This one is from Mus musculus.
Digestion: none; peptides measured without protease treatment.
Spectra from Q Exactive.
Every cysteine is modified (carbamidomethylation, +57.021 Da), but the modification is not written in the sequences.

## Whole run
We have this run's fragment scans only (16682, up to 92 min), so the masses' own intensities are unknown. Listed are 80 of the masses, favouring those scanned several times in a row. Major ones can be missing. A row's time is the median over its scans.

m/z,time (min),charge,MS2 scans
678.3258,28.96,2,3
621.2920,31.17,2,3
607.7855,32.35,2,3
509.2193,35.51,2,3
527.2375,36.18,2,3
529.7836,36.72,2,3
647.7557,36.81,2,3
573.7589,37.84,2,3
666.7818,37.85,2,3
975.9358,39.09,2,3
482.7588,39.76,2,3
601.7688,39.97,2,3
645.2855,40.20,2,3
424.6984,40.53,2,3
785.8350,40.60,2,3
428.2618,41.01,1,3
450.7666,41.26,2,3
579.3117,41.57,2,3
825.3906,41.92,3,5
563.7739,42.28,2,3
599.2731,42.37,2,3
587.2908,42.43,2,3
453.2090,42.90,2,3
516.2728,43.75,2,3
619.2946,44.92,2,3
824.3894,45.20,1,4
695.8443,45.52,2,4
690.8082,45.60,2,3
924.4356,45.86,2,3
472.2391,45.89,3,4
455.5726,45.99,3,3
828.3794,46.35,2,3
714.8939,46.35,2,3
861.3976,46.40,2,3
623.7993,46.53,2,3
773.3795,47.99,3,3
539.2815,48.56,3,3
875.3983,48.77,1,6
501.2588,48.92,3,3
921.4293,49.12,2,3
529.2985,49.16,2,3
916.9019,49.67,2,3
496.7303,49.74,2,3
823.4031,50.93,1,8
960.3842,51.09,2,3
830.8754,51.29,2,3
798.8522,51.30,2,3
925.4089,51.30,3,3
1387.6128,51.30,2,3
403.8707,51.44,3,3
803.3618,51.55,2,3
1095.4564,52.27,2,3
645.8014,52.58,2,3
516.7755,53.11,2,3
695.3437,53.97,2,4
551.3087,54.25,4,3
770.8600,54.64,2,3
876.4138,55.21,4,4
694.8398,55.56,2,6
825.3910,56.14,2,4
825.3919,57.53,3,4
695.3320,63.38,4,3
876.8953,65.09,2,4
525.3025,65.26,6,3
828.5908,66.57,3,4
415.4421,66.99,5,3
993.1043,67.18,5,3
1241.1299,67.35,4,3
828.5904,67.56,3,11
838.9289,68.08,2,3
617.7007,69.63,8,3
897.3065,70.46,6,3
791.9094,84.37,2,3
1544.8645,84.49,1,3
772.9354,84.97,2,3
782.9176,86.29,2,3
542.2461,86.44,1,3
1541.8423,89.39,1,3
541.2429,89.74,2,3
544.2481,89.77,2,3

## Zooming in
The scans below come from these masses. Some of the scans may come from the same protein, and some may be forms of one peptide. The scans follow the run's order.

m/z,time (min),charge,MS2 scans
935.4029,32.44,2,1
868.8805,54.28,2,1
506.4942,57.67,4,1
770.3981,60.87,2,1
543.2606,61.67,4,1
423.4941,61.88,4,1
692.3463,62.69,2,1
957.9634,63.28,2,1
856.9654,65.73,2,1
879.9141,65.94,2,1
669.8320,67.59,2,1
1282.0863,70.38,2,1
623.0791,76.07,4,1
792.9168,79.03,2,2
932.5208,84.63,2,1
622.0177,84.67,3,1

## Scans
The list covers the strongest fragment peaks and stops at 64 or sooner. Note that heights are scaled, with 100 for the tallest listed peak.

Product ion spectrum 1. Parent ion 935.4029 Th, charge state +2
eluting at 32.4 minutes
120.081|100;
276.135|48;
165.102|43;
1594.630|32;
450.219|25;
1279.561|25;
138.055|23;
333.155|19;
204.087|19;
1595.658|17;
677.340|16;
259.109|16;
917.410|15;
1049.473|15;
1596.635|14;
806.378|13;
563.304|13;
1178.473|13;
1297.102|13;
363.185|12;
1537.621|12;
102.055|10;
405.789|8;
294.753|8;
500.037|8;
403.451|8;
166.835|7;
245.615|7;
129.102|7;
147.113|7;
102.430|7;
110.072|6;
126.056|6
Peptide matches:
#1 FQGEETENEENLSSEK (confident)
Source protein: Protein transport protein Sec16A (Sec16a, E9QAT4)
Fragment annotation: {"Imm-E": 102.055, "Imm-F": 120.081, "y1-H2O": 129.102, "y1": 147.113, "b2-NH3": 259.109, "b2": 276.135, "b3": 333.155, "y3": 363.185, "y4": 450.219, "y5": 563.304, "y6": 677.340, "y7": 806.378, "y8-H2O": 917.410, "y9": 1049.473, "y11": 1279.561, "y13": 1537.621, "b14": 1594.630}

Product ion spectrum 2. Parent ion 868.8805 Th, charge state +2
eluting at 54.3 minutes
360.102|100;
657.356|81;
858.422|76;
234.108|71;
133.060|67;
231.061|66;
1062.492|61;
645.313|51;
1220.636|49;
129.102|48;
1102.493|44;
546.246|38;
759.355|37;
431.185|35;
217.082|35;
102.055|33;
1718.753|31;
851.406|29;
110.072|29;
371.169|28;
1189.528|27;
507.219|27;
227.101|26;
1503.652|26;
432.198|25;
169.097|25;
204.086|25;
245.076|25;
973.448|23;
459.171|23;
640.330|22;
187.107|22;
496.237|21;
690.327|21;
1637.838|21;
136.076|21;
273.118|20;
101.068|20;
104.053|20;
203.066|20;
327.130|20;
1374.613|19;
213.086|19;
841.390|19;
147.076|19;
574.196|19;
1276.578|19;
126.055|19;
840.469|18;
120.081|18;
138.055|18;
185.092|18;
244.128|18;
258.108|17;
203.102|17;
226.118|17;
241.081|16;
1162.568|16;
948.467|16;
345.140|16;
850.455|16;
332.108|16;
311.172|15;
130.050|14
Peptide matches:
#1 FFHNVNVDESGQETN (confident)
Source protein: RIKEN cDNA 5430402E10 gene (5430402E10Rik, Q9D3N5)
Fragment annotation: {"Imm-E": 102.055, "Imm-H": 110.072, "Imm-F": 120.081, "y1": 133.060, "y2-NH3": 217.082, "y2": 234.108, "internal SGQ": 273.118, "internal DES": 332.108, "y3-H2O": 345.140, "b3": 432.198, "b4": 546.246, "b5": 645.313, "b6": 759.355, "b7-NH3": 841.390, "b7": 858.422, "b8": 973.448, "b9": 1102.493, "b10": 1189.528, "b12": 1374.613, "b13": 1503.652}

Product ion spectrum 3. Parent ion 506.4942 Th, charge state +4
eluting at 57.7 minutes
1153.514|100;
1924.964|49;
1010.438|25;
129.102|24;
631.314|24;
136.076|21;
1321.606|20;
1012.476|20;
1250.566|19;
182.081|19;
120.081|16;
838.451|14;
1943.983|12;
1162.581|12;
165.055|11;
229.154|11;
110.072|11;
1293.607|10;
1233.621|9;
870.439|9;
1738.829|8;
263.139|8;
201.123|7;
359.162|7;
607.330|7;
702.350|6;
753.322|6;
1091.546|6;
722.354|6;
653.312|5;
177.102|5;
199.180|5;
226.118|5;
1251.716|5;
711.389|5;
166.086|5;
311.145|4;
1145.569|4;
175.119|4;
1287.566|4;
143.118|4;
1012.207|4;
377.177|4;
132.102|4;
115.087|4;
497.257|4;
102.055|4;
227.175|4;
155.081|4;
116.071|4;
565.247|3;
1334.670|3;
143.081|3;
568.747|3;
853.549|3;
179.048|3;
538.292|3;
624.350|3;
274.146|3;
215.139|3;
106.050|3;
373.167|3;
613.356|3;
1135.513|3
Peptide matches:
#1 RMLHDNRDDPAAPRQSGS (probable)
Source protein: PDZ and LIM domain protein 3 (Pdlim3, O70209)
Fragment annotation: {"y1": 106.050, "Imm-H": 110.072, "b3^2": 201.123, "b4": 538.292, "b9-NH3^2": 568.747, "y6": 631.314, "b5": 653.312, "y7": 702.350, "y9": 870.439, "b9-H2O": 1135.513, "b9": 1153.514, "b10": 1250.566, "a11": 1293.607, "b11": 1321.606}

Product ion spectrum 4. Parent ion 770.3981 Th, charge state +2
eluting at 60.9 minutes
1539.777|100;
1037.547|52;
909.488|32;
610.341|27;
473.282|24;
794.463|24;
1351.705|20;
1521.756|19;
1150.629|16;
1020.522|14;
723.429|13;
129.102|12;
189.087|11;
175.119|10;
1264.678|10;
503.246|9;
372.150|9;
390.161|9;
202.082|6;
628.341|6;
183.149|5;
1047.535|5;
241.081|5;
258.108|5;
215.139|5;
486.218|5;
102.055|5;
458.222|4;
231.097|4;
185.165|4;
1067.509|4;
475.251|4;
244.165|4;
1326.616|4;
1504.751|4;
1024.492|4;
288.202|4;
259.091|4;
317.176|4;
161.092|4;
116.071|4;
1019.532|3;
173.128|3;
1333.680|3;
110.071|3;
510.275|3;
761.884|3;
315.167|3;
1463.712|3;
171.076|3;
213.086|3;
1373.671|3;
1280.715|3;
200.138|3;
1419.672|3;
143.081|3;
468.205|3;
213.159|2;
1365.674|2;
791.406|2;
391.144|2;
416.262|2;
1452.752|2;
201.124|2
Peptide matches:
#1 STSNIQDALHGQLR (confident)
Source protein: PDZ and LIM domain protein 3 (Pdlim3, O70209)
Fragment annotation: {"Imm-H": 110.071, "a2": 161.092, "b2-H2O": 171.076, "y1": 175.119, "b2": 189.087, "internal SN": 202.082, "b3-H2O": 258.108, "y2": 288.202, "internal SNI": 315.167, "b4-H2O": 372.150, "b4": 390.161, "y3": 416.262, "y4": 473.282, "a5": 475.251, "b5-NH3": 486.218, "b5": 503.246, "y9-H2O^2": 510.275, "y5": 610.341, "y6": 723.429, "precursor-NH3^2": 761.884, "y7": 794.463, "y8": 909.488, "y9-H2O": 1019.532, "y9-NH3": 1020.522, "y9": 1037.547, "b10": 1067.509, "y10": 1150.629, "y11": 1264.678, "y12": 1351.705, "b13": 1365.674, "y13": 1452.752, "precursor": 1539.777}

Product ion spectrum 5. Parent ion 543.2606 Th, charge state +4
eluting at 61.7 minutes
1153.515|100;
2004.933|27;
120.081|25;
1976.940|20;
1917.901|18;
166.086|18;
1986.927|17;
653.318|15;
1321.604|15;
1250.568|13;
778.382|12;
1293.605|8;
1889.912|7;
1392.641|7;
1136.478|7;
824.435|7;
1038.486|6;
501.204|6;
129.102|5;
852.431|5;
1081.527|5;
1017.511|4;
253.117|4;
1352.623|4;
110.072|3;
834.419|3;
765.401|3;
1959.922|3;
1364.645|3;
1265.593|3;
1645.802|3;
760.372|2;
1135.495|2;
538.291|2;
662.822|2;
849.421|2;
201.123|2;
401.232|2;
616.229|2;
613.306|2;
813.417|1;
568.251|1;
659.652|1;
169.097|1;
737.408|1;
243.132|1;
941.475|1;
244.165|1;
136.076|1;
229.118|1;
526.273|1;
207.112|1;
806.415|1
Compared with scan 3, the neutral mass is about 147.07 Da heavier. The peaks in common include scan 3's b3^2, b4, b5, b9, b10 and b11. Shifted by that mass: scan 3's y1 to 253.117 (y2 here), y6 to 778.382 (y7 here), y7 to 849.421 (y8 here), y9 to 1017.511 (y10 here).
Peptide matches:
#1 RMLHDNRDDPAAPRQSGSF (confident)
Source protein: PDZ and LIM domain protein 3 (Pdlim3, O70209)
Fragment annotation: {"Imm-H": 110.072, "Imm-F": 120.081, "y1": 166.086, "internal PA": 169.097, "b3^2": 201.123, "y2": 253.117, "b3": 401.232, "internal DNRD": 501.204, "internal PRQSG": 526.273, "b4": 538.291, "b9-H2O^2": 568.251, "internal PRQSGS": 613.306, "b5": 653.318, "y7-H2O": 760.372, "y7": 778.382, "y8": 849.421, "y10": 1017.511, "b8": 1038.486, "b9-H2O": 1135.495, "b9-NH3": 1136.478, "b9": 1153.515, "b10": 1250.568, "a11": 1293.605, "b11": 1321.604, "a12": 1364.645, "b12": 1392.641, "b14": 1645.802, "a17": 1889.912, "b17": 1917.901, "a18": 1976.940, "b18-H2O": 1986.927, "b18": 2004.933}

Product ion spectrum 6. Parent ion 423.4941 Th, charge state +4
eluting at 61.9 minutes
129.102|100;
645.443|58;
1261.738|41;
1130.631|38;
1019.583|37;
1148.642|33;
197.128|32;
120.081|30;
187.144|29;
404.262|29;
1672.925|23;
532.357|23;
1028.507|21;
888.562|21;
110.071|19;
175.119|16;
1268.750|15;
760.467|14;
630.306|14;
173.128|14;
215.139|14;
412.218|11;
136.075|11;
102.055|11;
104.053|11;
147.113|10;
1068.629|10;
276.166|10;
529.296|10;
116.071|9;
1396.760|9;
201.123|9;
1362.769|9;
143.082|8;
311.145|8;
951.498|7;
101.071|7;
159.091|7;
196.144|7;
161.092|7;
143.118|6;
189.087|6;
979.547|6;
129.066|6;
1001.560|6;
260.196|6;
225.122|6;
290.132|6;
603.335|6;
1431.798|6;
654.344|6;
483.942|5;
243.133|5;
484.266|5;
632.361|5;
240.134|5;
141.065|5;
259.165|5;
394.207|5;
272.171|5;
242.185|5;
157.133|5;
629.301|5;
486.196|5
Peptide matches:
#1 QLSTLEMKDIKKTR (confident)
Source protein: Keratin, type I cytoskeletal 20 (Krt20, Q9D312) (or a close relative)
Fragment annotation: {"a1": 101.071, "Imm-E": 102.055, "Imm-M": 104.053, "internal ST-CO": 161.092, "internal LS-CO": 173.128, "y1": 175.119, "internal TL-CO": 187.144, "internal ST": 189.087, "internal TL-H2O": 197.128, "internal LS": 201.123, "internal TL": 215.139, "b2-NH3": 225.122, "internal IK": 242.185, "internal LE": 243.133, "y2": 276.166, "y3": 404.262, "b4-H2O": 412.218, "y12^3": 483.942, "y4": 532.357, "y5": 645.443, "b6-H2O": 654.344, "y6": 760.467, "y7": 888.562, "b9-H2O": 1028.507, "y9-H2O": 1130.631, "y9": 1148.642, "y10": 1261.738, "y11": 1362.769, "y12-H2O": 1431.798}

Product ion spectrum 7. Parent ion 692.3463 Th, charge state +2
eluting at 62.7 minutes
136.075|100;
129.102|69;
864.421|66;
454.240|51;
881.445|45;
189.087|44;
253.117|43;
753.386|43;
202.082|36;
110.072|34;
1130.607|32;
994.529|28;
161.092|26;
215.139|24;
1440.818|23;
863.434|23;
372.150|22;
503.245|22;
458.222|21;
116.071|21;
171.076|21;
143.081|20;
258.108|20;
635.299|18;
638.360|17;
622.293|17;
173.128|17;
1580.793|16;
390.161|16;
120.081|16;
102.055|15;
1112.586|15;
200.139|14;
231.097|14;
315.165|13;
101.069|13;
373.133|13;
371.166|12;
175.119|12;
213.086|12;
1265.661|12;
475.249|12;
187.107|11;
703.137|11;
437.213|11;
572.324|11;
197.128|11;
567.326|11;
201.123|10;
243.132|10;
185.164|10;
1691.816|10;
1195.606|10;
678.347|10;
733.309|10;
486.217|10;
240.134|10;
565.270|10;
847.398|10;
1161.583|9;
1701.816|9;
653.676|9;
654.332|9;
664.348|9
Compared with scan 4, the neutral mass is about 156.10 Da lighter. The peaks in common include that scan's b2, b4 and b5. Moved by the same mass: that scan's y5 to 454.240 (y4 here), y6 to 567.326 (y5 here), y7 to 638.360 (y6 here), y8 to 753.386 (y7 here), y9 to 881.445 (y8 here).
Peptide matches:
#1 STSNIQDALHGQL (confident)
Source protein: PDZ and LIM domain protein 3 (Pdlim3, O70209)
Fragment annotation: {"Imm-H": 110.072, "a2": 161.092, "b2-H2O": 171.076, "b2": 189.087, "internal SN": 202.082, "y2-NH3": 243.132, "b3-H2O": 258.108, "internal SNI": 315.165, "b4-H2O": 372.150, "b4-NH3": 373.133, "b4": 390.161, "y4-NH3": 437.213, "y4": 454.240, "a5": 475.249, "b5-NH3": 486.217, "b5": 503.245, "y5": 567.326, "y6": 638.360, "y7": 753.386, "y8-H2O": 863.434, "y8-NH3": 864.421, "y8": 881.445, "y9": 994.529, "y11": 1195.606}

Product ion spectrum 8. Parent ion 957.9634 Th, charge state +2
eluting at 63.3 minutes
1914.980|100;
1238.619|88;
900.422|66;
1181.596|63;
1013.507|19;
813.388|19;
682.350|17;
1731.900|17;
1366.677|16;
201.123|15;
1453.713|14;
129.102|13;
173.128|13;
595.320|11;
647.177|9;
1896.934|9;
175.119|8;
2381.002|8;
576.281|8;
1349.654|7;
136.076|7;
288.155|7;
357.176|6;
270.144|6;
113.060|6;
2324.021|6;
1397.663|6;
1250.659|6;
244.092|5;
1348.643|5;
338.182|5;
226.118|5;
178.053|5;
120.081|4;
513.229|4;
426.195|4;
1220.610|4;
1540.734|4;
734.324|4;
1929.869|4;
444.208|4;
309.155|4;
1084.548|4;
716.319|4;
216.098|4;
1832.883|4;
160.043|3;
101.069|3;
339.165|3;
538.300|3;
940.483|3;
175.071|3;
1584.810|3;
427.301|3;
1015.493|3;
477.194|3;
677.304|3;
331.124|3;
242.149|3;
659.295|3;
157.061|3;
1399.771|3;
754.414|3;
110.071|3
Peptide matches:
#1 SLSSSSQGPALSMSGSLYR (confident)
Source protein: Keratin, type I cytoskeletal 20 (Krt20, Q9D312) (or a close relative)
Fragment annotation: {"Imm-Q": 101.069, "Imm-Y": 136.076, "internal SS-H2O": 157.061, "a2": 173.128, "internal SS": 175.071, "y1": 175.119, "b2": 201.123, "internal SQ": 216.098, "internal GPA": 226.118, "b3-H2O": 270.144, "b3": 288.155, "y2": 338.182, "b4-H2O": 357.176, "b5-H2O": 444.208, "y4": 538.300, "y5": 595.320, "b7-H2O": 659.295, "b7": 677.304, "y6": 682.350, "b8-H2O": 716.319, "b8": 734.324, "y7": 813.388, "y8": 900.422, "y9": 1013.507, "y10": 1084.548, "y11": 1181.596, "y12-H2O": 1220.610, "y12": 1238.619, "y13-NH3": 1349.654, "y13": 1366.677, "y14": 1453.713, "y15": 1540.734}

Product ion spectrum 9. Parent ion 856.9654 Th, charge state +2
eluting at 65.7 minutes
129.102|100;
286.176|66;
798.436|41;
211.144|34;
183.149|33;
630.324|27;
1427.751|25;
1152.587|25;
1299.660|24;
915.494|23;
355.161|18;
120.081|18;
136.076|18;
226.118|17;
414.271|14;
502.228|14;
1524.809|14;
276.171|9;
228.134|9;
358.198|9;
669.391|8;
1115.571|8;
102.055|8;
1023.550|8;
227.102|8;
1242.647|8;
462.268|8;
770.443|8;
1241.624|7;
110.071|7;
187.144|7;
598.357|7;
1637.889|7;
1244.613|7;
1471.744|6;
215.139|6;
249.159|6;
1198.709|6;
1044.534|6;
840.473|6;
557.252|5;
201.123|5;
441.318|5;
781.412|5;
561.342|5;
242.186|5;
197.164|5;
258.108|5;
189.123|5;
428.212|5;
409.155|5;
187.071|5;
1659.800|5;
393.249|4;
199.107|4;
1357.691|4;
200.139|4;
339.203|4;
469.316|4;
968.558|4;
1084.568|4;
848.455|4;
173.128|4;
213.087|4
Peptide matches:
#1 KINLEAEPQEFKPIG (confident)
Source protein: PDZ and LIM domain protein 3 (Pdlim3, O70209)
Fragment annotation: {"Imm-E": 102.055, "Imm-F": 120.081, "internal PI-CO": 183.149, "y2": 189.123, "internal EP-CO": 199.107, "internal IN-CO": 200.139, "internal PI": 211.144, "internal PQ": 226.118, "internal EP": 227.102, "internal IN": 228.134, "b2": 242.186, "internal QE": 258.108, "internal FK": 276.171, "y3": 286.176, "b3-NH3": 339.203, "internal EPQ": 355.161, "y4": 414.271, "internal NLEA": 428.212, "a4": 441.318, "b4": 469.316, "internal PQEF": 502.228, "y5": 561.342, "b5": 598.357, "internal PQEFK": 630.324, "b6": 669.391, "a7": 770.443, "b7-NH3": 781.412, "b7": 798.436, "precursor-NH3^2": 848.455, "y8": 915.494, "b9": 1023.550, "y9": 1044.534, "y10": 1115.571, "b10": 1152.587, "y11": 1244.613, "b11": 1299.660, "y12": 1357.691, "b12": 1427.751, "y13": 1471.744, "b13": 1524.809, "b14": 1637.889}

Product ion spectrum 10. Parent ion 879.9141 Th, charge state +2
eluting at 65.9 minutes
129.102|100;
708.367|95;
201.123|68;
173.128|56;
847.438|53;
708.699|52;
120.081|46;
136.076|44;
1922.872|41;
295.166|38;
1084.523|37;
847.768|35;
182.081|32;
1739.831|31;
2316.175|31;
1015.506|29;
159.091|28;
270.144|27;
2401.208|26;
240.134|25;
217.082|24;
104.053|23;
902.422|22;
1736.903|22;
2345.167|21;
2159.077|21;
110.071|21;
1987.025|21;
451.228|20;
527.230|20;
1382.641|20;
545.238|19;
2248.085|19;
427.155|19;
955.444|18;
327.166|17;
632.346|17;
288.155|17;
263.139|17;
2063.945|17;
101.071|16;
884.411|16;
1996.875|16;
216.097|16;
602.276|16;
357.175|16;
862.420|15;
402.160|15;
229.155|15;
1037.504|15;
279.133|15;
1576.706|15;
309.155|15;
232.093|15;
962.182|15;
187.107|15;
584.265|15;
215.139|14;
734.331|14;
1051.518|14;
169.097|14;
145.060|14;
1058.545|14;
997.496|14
Against scan 8, this peptide measures about 156.10 Da lighter. Recurring here: scan 8's b2, b3 and b8. Moved by the same mass: that scan's y2 to 182.081 (y1 here).
Peptide matches:
#1 SLSSSSQGPALSMSGSLY (probable)
Source protein: Keratin, type I cytoskeletal 20 (Krt20, Q9D312) (or a close relative)
Fragment annotation: {"Imm-Q": 101.071, "Imm-M": 104.053, "Imm-Y": 136.076, "a2": 173.128, "y1": 182.081, "b2": 201.123, "internal SGS": 232.093, "b3-H2O": 270.144, "b3": 288.155, "y2": 295.166, "b4-H2O": 357.175, "b8": 734.331, "b10-H2O": 884.411, "b10": 902.422, "b11-H2O": 997.496, "b11": 1015.506, "b12-H2O": 1084.523}

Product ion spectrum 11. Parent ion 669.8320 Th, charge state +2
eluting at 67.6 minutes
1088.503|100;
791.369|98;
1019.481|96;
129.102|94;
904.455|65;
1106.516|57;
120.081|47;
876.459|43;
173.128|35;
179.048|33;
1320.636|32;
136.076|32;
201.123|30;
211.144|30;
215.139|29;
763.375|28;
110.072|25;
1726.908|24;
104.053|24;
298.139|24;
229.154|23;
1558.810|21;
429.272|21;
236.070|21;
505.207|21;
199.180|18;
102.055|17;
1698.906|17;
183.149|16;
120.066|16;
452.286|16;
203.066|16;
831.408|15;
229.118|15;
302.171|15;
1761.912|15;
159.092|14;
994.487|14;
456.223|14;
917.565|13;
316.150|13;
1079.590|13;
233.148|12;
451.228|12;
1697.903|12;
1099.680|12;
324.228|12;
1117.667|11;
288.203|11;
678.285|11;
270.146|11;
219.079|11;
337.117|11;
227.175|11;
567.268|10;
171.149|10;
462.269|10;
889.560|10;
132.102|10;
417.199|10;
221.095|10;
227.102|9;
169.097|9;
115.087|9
Peptide matches:
#1 TSMRDSLIDSLT (confident)
Source protein: Eukaryotic translation initiation factor 6 (Eif6, O55135)
Fragment annotation: {"y1-H2O": 102.055, "Imm-M": 104.053, "y1": 120.066, "y2-H2O": 215.139, "y2": 233.148, "internal DSL-H2O": 298.139, "y3-H2O": 302.171, "internal DSL": 316.150, "y4-H2O": 417.199, "b6": 678.285, "a7": 763.375, "b7": 791.369, "a8": 876.459, "b8": 904.455, "b9": 1019.481, "b10-H2O": 1088.503, "b10": 1106.516}

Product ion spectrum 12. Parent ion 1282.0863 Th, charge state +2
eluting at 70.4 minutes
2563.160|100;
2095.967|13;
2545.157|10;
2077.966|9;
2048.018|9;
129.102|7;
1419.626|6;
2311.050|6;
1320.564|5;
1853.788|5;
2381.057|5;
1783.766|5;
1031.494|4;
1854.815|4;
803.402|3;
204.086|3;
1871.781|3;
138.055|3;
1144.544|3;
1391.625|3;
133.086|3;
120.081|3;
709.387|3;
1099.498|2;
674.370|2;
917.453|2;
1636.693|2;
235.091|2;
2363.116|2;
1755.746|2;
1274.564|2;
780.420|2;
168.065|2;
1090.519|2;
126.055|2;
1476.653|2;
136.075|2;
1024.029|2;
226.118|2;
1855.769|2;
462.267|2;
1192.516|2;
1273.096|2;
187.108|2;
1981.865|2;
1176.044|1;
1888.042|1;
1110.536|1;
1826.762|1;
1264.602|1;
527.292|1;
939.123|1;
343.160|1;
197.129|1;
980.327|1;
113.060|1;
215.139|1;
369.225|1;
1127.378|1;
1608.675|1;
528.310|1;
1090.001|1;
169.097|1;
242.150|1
Peptide matches:
#1 (+42.01)-AVRASFENNCEVGCFAKLTNAY (confident)
Source protein: Eukaryotic translation initiation factor 6 (Eif6, O55135)
Fragment annotation: {"Imm-F": 120.081, "Imm-Y": 136.075, "b3": 369.225, "b5": 527.292, "b6": 674.370, "y6": 709.387, "y7": 780.420, "b7": 803.402, "b8": 917.453, "b9": 1031.494, "b19-H2O^2": 1090.001, "b19-NH3^2": 1090.519, "y10": 1144.544, "y20^2": 1176.044, "precursor-H2O^2": 1273.096, "b11": 1320.564, "b12": 1419.626, "b13": 1476.653, "b14": 1636.693, "a15": 1755.746, "b15": 1783.766, "b16": 1854.815, "y16-H2O": 1871.781, "b18-H2O": 2077.966, "b18": 2095.967, "b20": 2311.050, "precursor": 2563.160}

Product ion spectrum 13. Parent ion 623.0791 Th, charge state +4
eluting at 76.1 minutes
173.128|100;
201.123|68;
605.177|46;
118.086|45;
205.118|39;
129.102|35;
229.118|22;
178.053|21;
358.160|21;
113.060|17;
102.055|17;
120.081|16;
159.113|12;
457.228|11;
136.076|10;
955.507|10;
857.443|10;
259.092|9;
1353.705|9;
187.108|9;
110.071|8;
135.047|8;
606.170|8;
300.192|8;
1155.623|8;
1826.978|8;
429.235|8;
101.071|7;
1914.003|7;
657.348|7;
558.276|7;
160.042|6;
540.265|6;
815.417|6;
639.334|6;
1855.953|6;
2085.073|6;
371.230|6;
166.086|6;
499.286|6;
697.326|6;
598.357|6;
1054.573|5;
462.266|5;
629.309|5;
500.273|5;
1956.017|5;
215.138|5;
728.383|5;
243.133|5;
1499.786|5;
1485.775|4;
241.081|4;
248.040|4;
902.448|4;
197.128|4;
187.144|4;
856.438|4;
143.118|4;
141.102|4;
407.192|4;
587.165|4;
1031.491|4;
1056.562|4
Peptide matches:
#1 TVVEEVVDGKVVSSEVKEIEESV (probable)
Source protein: Keratin, type I cytoskeletal 20 (Krt20, Q9D312) (or a close relative)
Fragment annotation: {"Imm-E": 102.055, "y1": 118.086, "a2": 173.128, "y2-H2O": 187.108, "b2": 201.123, "y2": 205.118, "internal EI-CO": 215.138, "internal VE": 229.118, "internal EE-H2O": 241.081, "internal EI": 243.133, "internal EE": 259.092, "b3": 300.192, "internal VEE": 358.160, "internal KEI": 371.230, "b4": 429.235, "internal VVEE": 457.228, "internal KEIE": 500.273, "b5-H2O": 540.265, "b5": 558.276, "b6-H2O": 639.334, "b6": 657.348, "y7-H2O": 815.417, "b10": 1056.562, "b11": 1155.623, "b18": 1914.003}

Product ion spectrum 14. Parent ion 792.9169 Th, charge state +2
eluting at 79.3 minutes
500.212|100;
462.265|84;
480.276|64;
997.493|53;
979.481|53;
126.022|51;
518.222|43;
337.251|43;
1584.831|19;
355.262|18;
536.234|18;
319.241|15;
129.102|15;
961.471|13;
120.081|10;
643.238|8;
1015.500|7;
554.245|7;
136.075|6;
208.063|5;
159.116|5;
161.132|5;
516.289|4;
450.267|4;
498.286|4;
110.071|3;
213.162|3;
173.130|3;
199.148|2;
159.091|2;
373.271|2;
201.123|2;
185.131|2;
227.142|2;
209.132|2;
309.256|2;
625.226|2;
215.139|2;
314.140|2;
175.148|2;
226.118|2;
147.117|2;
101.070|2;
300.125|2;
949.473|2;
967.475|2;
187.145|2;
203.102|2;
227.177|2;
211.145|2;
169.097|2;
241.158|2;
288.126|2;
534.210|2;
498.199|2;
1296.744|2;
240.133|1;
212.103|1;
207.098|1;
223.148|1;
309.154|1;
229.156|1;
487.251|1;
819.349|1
Peptide matches: no peptide assigned

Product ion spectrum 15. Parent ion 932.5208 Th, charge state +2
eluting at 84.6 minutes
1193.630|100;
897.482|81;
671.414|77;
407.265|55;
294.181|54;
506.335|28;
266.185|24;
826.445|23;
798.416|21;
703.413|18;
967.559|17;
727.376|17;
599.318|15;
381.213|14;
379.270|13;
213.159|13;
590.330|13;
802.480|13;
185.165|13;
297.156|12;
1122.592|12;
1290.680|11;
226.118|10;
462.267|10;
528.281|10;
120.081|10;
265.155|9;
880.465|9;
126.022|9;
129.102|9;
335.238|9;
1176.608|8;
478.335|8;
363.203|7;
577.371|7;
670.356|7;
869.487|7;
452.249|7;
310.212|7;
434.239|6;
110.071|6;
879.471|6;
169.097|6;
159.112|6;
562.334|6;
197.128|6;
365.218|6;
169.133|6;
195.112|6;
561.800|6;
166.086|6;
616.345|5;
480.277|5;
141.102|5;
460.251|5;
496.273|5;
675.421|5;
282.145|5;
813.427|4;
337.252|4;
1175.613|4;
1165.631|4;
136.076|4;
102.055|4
Peptide matches:
#1 APPSVFAQVPQAPPVLVF (confident)
Source protein: Aspartate aminotransferase, cytoplasmic (Got1, P05201)
Fragment annotation: {"Imm-F": 120.081, "a2": 141.102, "y1": 166.086, "b2": 169.097, "internal VP-CO": 169.133, "internal VL-CO": 185.165, "internal PP": 195.112, "internal VP": 197.128, "internal VL": 213.159, "internal PQ": 226.118, "y2": 265.155, "internal PPS": 282.145, "internal PPV": 294.181, "internal PQA": 297.156, "internal PVL": 310.212, "internal APPV": 365.218, "internal PPSV": 381.213, "internal PPVL": 407.265, "b5-H2O": 434.239, "b5": 452.249, "internal PPVLV": 506.335, "internal PPSVF": 528.281, "internal PQAPPV": 590.330, "b6": 599.318, "b7": 670.356, "y6": 671.414, "b8": 798.416, "a9": 869.487, "b9-H2O": 879.471, "b9": 897.482, "y9": 967.559, "b11": 1122.592, "a12": 1165.631, "b12-H2O": 1175.613, "b12-NH3": 1176.608, "b12": 1193.630, "b13": 1290.680}

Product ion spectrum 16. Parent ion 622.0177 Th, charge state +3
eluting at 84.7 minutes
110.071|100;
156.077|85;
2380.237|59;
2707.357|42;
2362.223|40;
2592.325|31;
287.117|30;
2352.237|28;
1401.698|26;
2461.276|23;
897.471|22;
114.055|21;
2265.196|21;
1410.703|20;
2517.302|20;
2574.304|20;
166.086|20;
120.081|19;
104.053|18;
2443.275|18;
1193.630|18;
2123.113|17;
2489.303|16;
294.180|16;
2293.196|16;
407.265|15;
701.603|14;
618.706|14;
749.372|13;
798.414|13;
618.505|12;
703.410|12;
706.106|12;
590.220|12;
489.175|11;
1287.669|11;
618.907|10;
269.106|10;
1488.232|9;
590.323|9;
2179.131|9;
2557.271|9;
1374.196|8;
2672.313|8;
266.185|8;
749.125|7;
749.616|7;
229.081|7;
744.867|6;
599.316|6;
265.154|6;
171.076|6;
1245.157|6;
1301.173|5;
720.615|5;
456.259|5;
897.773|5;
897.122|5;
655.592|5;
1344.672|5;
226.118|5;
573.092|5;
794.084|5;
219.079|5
The same neutral mass as scan 15, in a different charge state and at about the same time. Recurring here: scan 15's b6, b8, b12, y1 and y2.
Peptide matches:
#1 APPSVFAQVPQAPPVLVF (probable)
Source protein: Aspartate aminotransferase, cytoplasmic (Got1, P05201)
Fragment annotation: {"Imm-F": 120.081, "y1": 166.086, "y2": 265.154, "b6": 599.316, "b8": 798.414, "b12": 1193.630}

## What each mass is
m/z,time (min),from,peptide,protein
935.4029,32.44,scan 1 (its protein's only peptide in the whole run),FQGEETENEENLSSEK,Sec16a (rests on one peptide)
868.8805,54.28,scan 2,FFHNVNVDESGQETN,RIKEN cDNA 5430402E10 gene (Q9D3N5)
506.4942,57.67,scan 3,RMLHDNRDDPAAPRQSGS,Pdlim3
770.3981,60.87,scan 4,STSNIQDALHGQLR,Pdlim3
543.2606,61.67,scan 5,RMLHDNRDDPAAPRQSGSF,Pdlim3
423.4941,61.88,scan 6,QLSTLEMKDIKKTR,Krt20 (or a close relative)
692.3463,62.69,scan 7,STSNIQDALHGQL,Pdlim3
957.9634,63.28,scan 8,SLSSSSQGPALSMSGSLYR,Krt20 (or a close relative)
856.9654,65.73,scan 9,KINLEAEPQEFKPIG,Pdlim3
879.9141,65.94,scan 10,SLSSSSQGPALSMSGSLY,Krt20 (or a close relative)
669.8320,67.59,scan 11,TSMRDSLIDSLT,Eif6
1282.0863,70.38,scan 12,(+42.01)-AVRASFENNCEVGCFAKLTNAY,Eif6
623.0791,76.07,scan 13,TVVEEVVDGKVVSSEVKEIEESV,Krt20 (or a close relative)
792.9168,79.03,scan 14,unknown,-
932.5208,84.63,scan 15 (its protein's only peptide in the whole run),APPSVFAQVPQAPPVLVF,Got1 (rests on one peptide)
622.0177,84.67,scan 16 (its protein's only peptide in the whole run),APPSVFAQVPQAPPVLVF,Got1 (rests on one peptide)

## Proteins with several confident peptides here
- Scans 3, 4, 5, 7 and 9: 5 peptides of PDZ and LIM domain protein 3 (Pdlim3, O70209). These scans cover residues 102-116, 151-164 and 187-205 of its 316 residues.
- Scans 6, 8, 10 and 13: 4 peptides of Keratin, type I cytoskeletal 20 (Krt20, Q9D312). These scans cover residues 11-29, 392-405 and 409-431 of its 431 residues.
- Scans 11 and 12: 2 peptides of Eukaryotic translation initiation factor 6 (Eif6, O55135). These scans cover residues 2-23 and 234-245 of its 245 residues.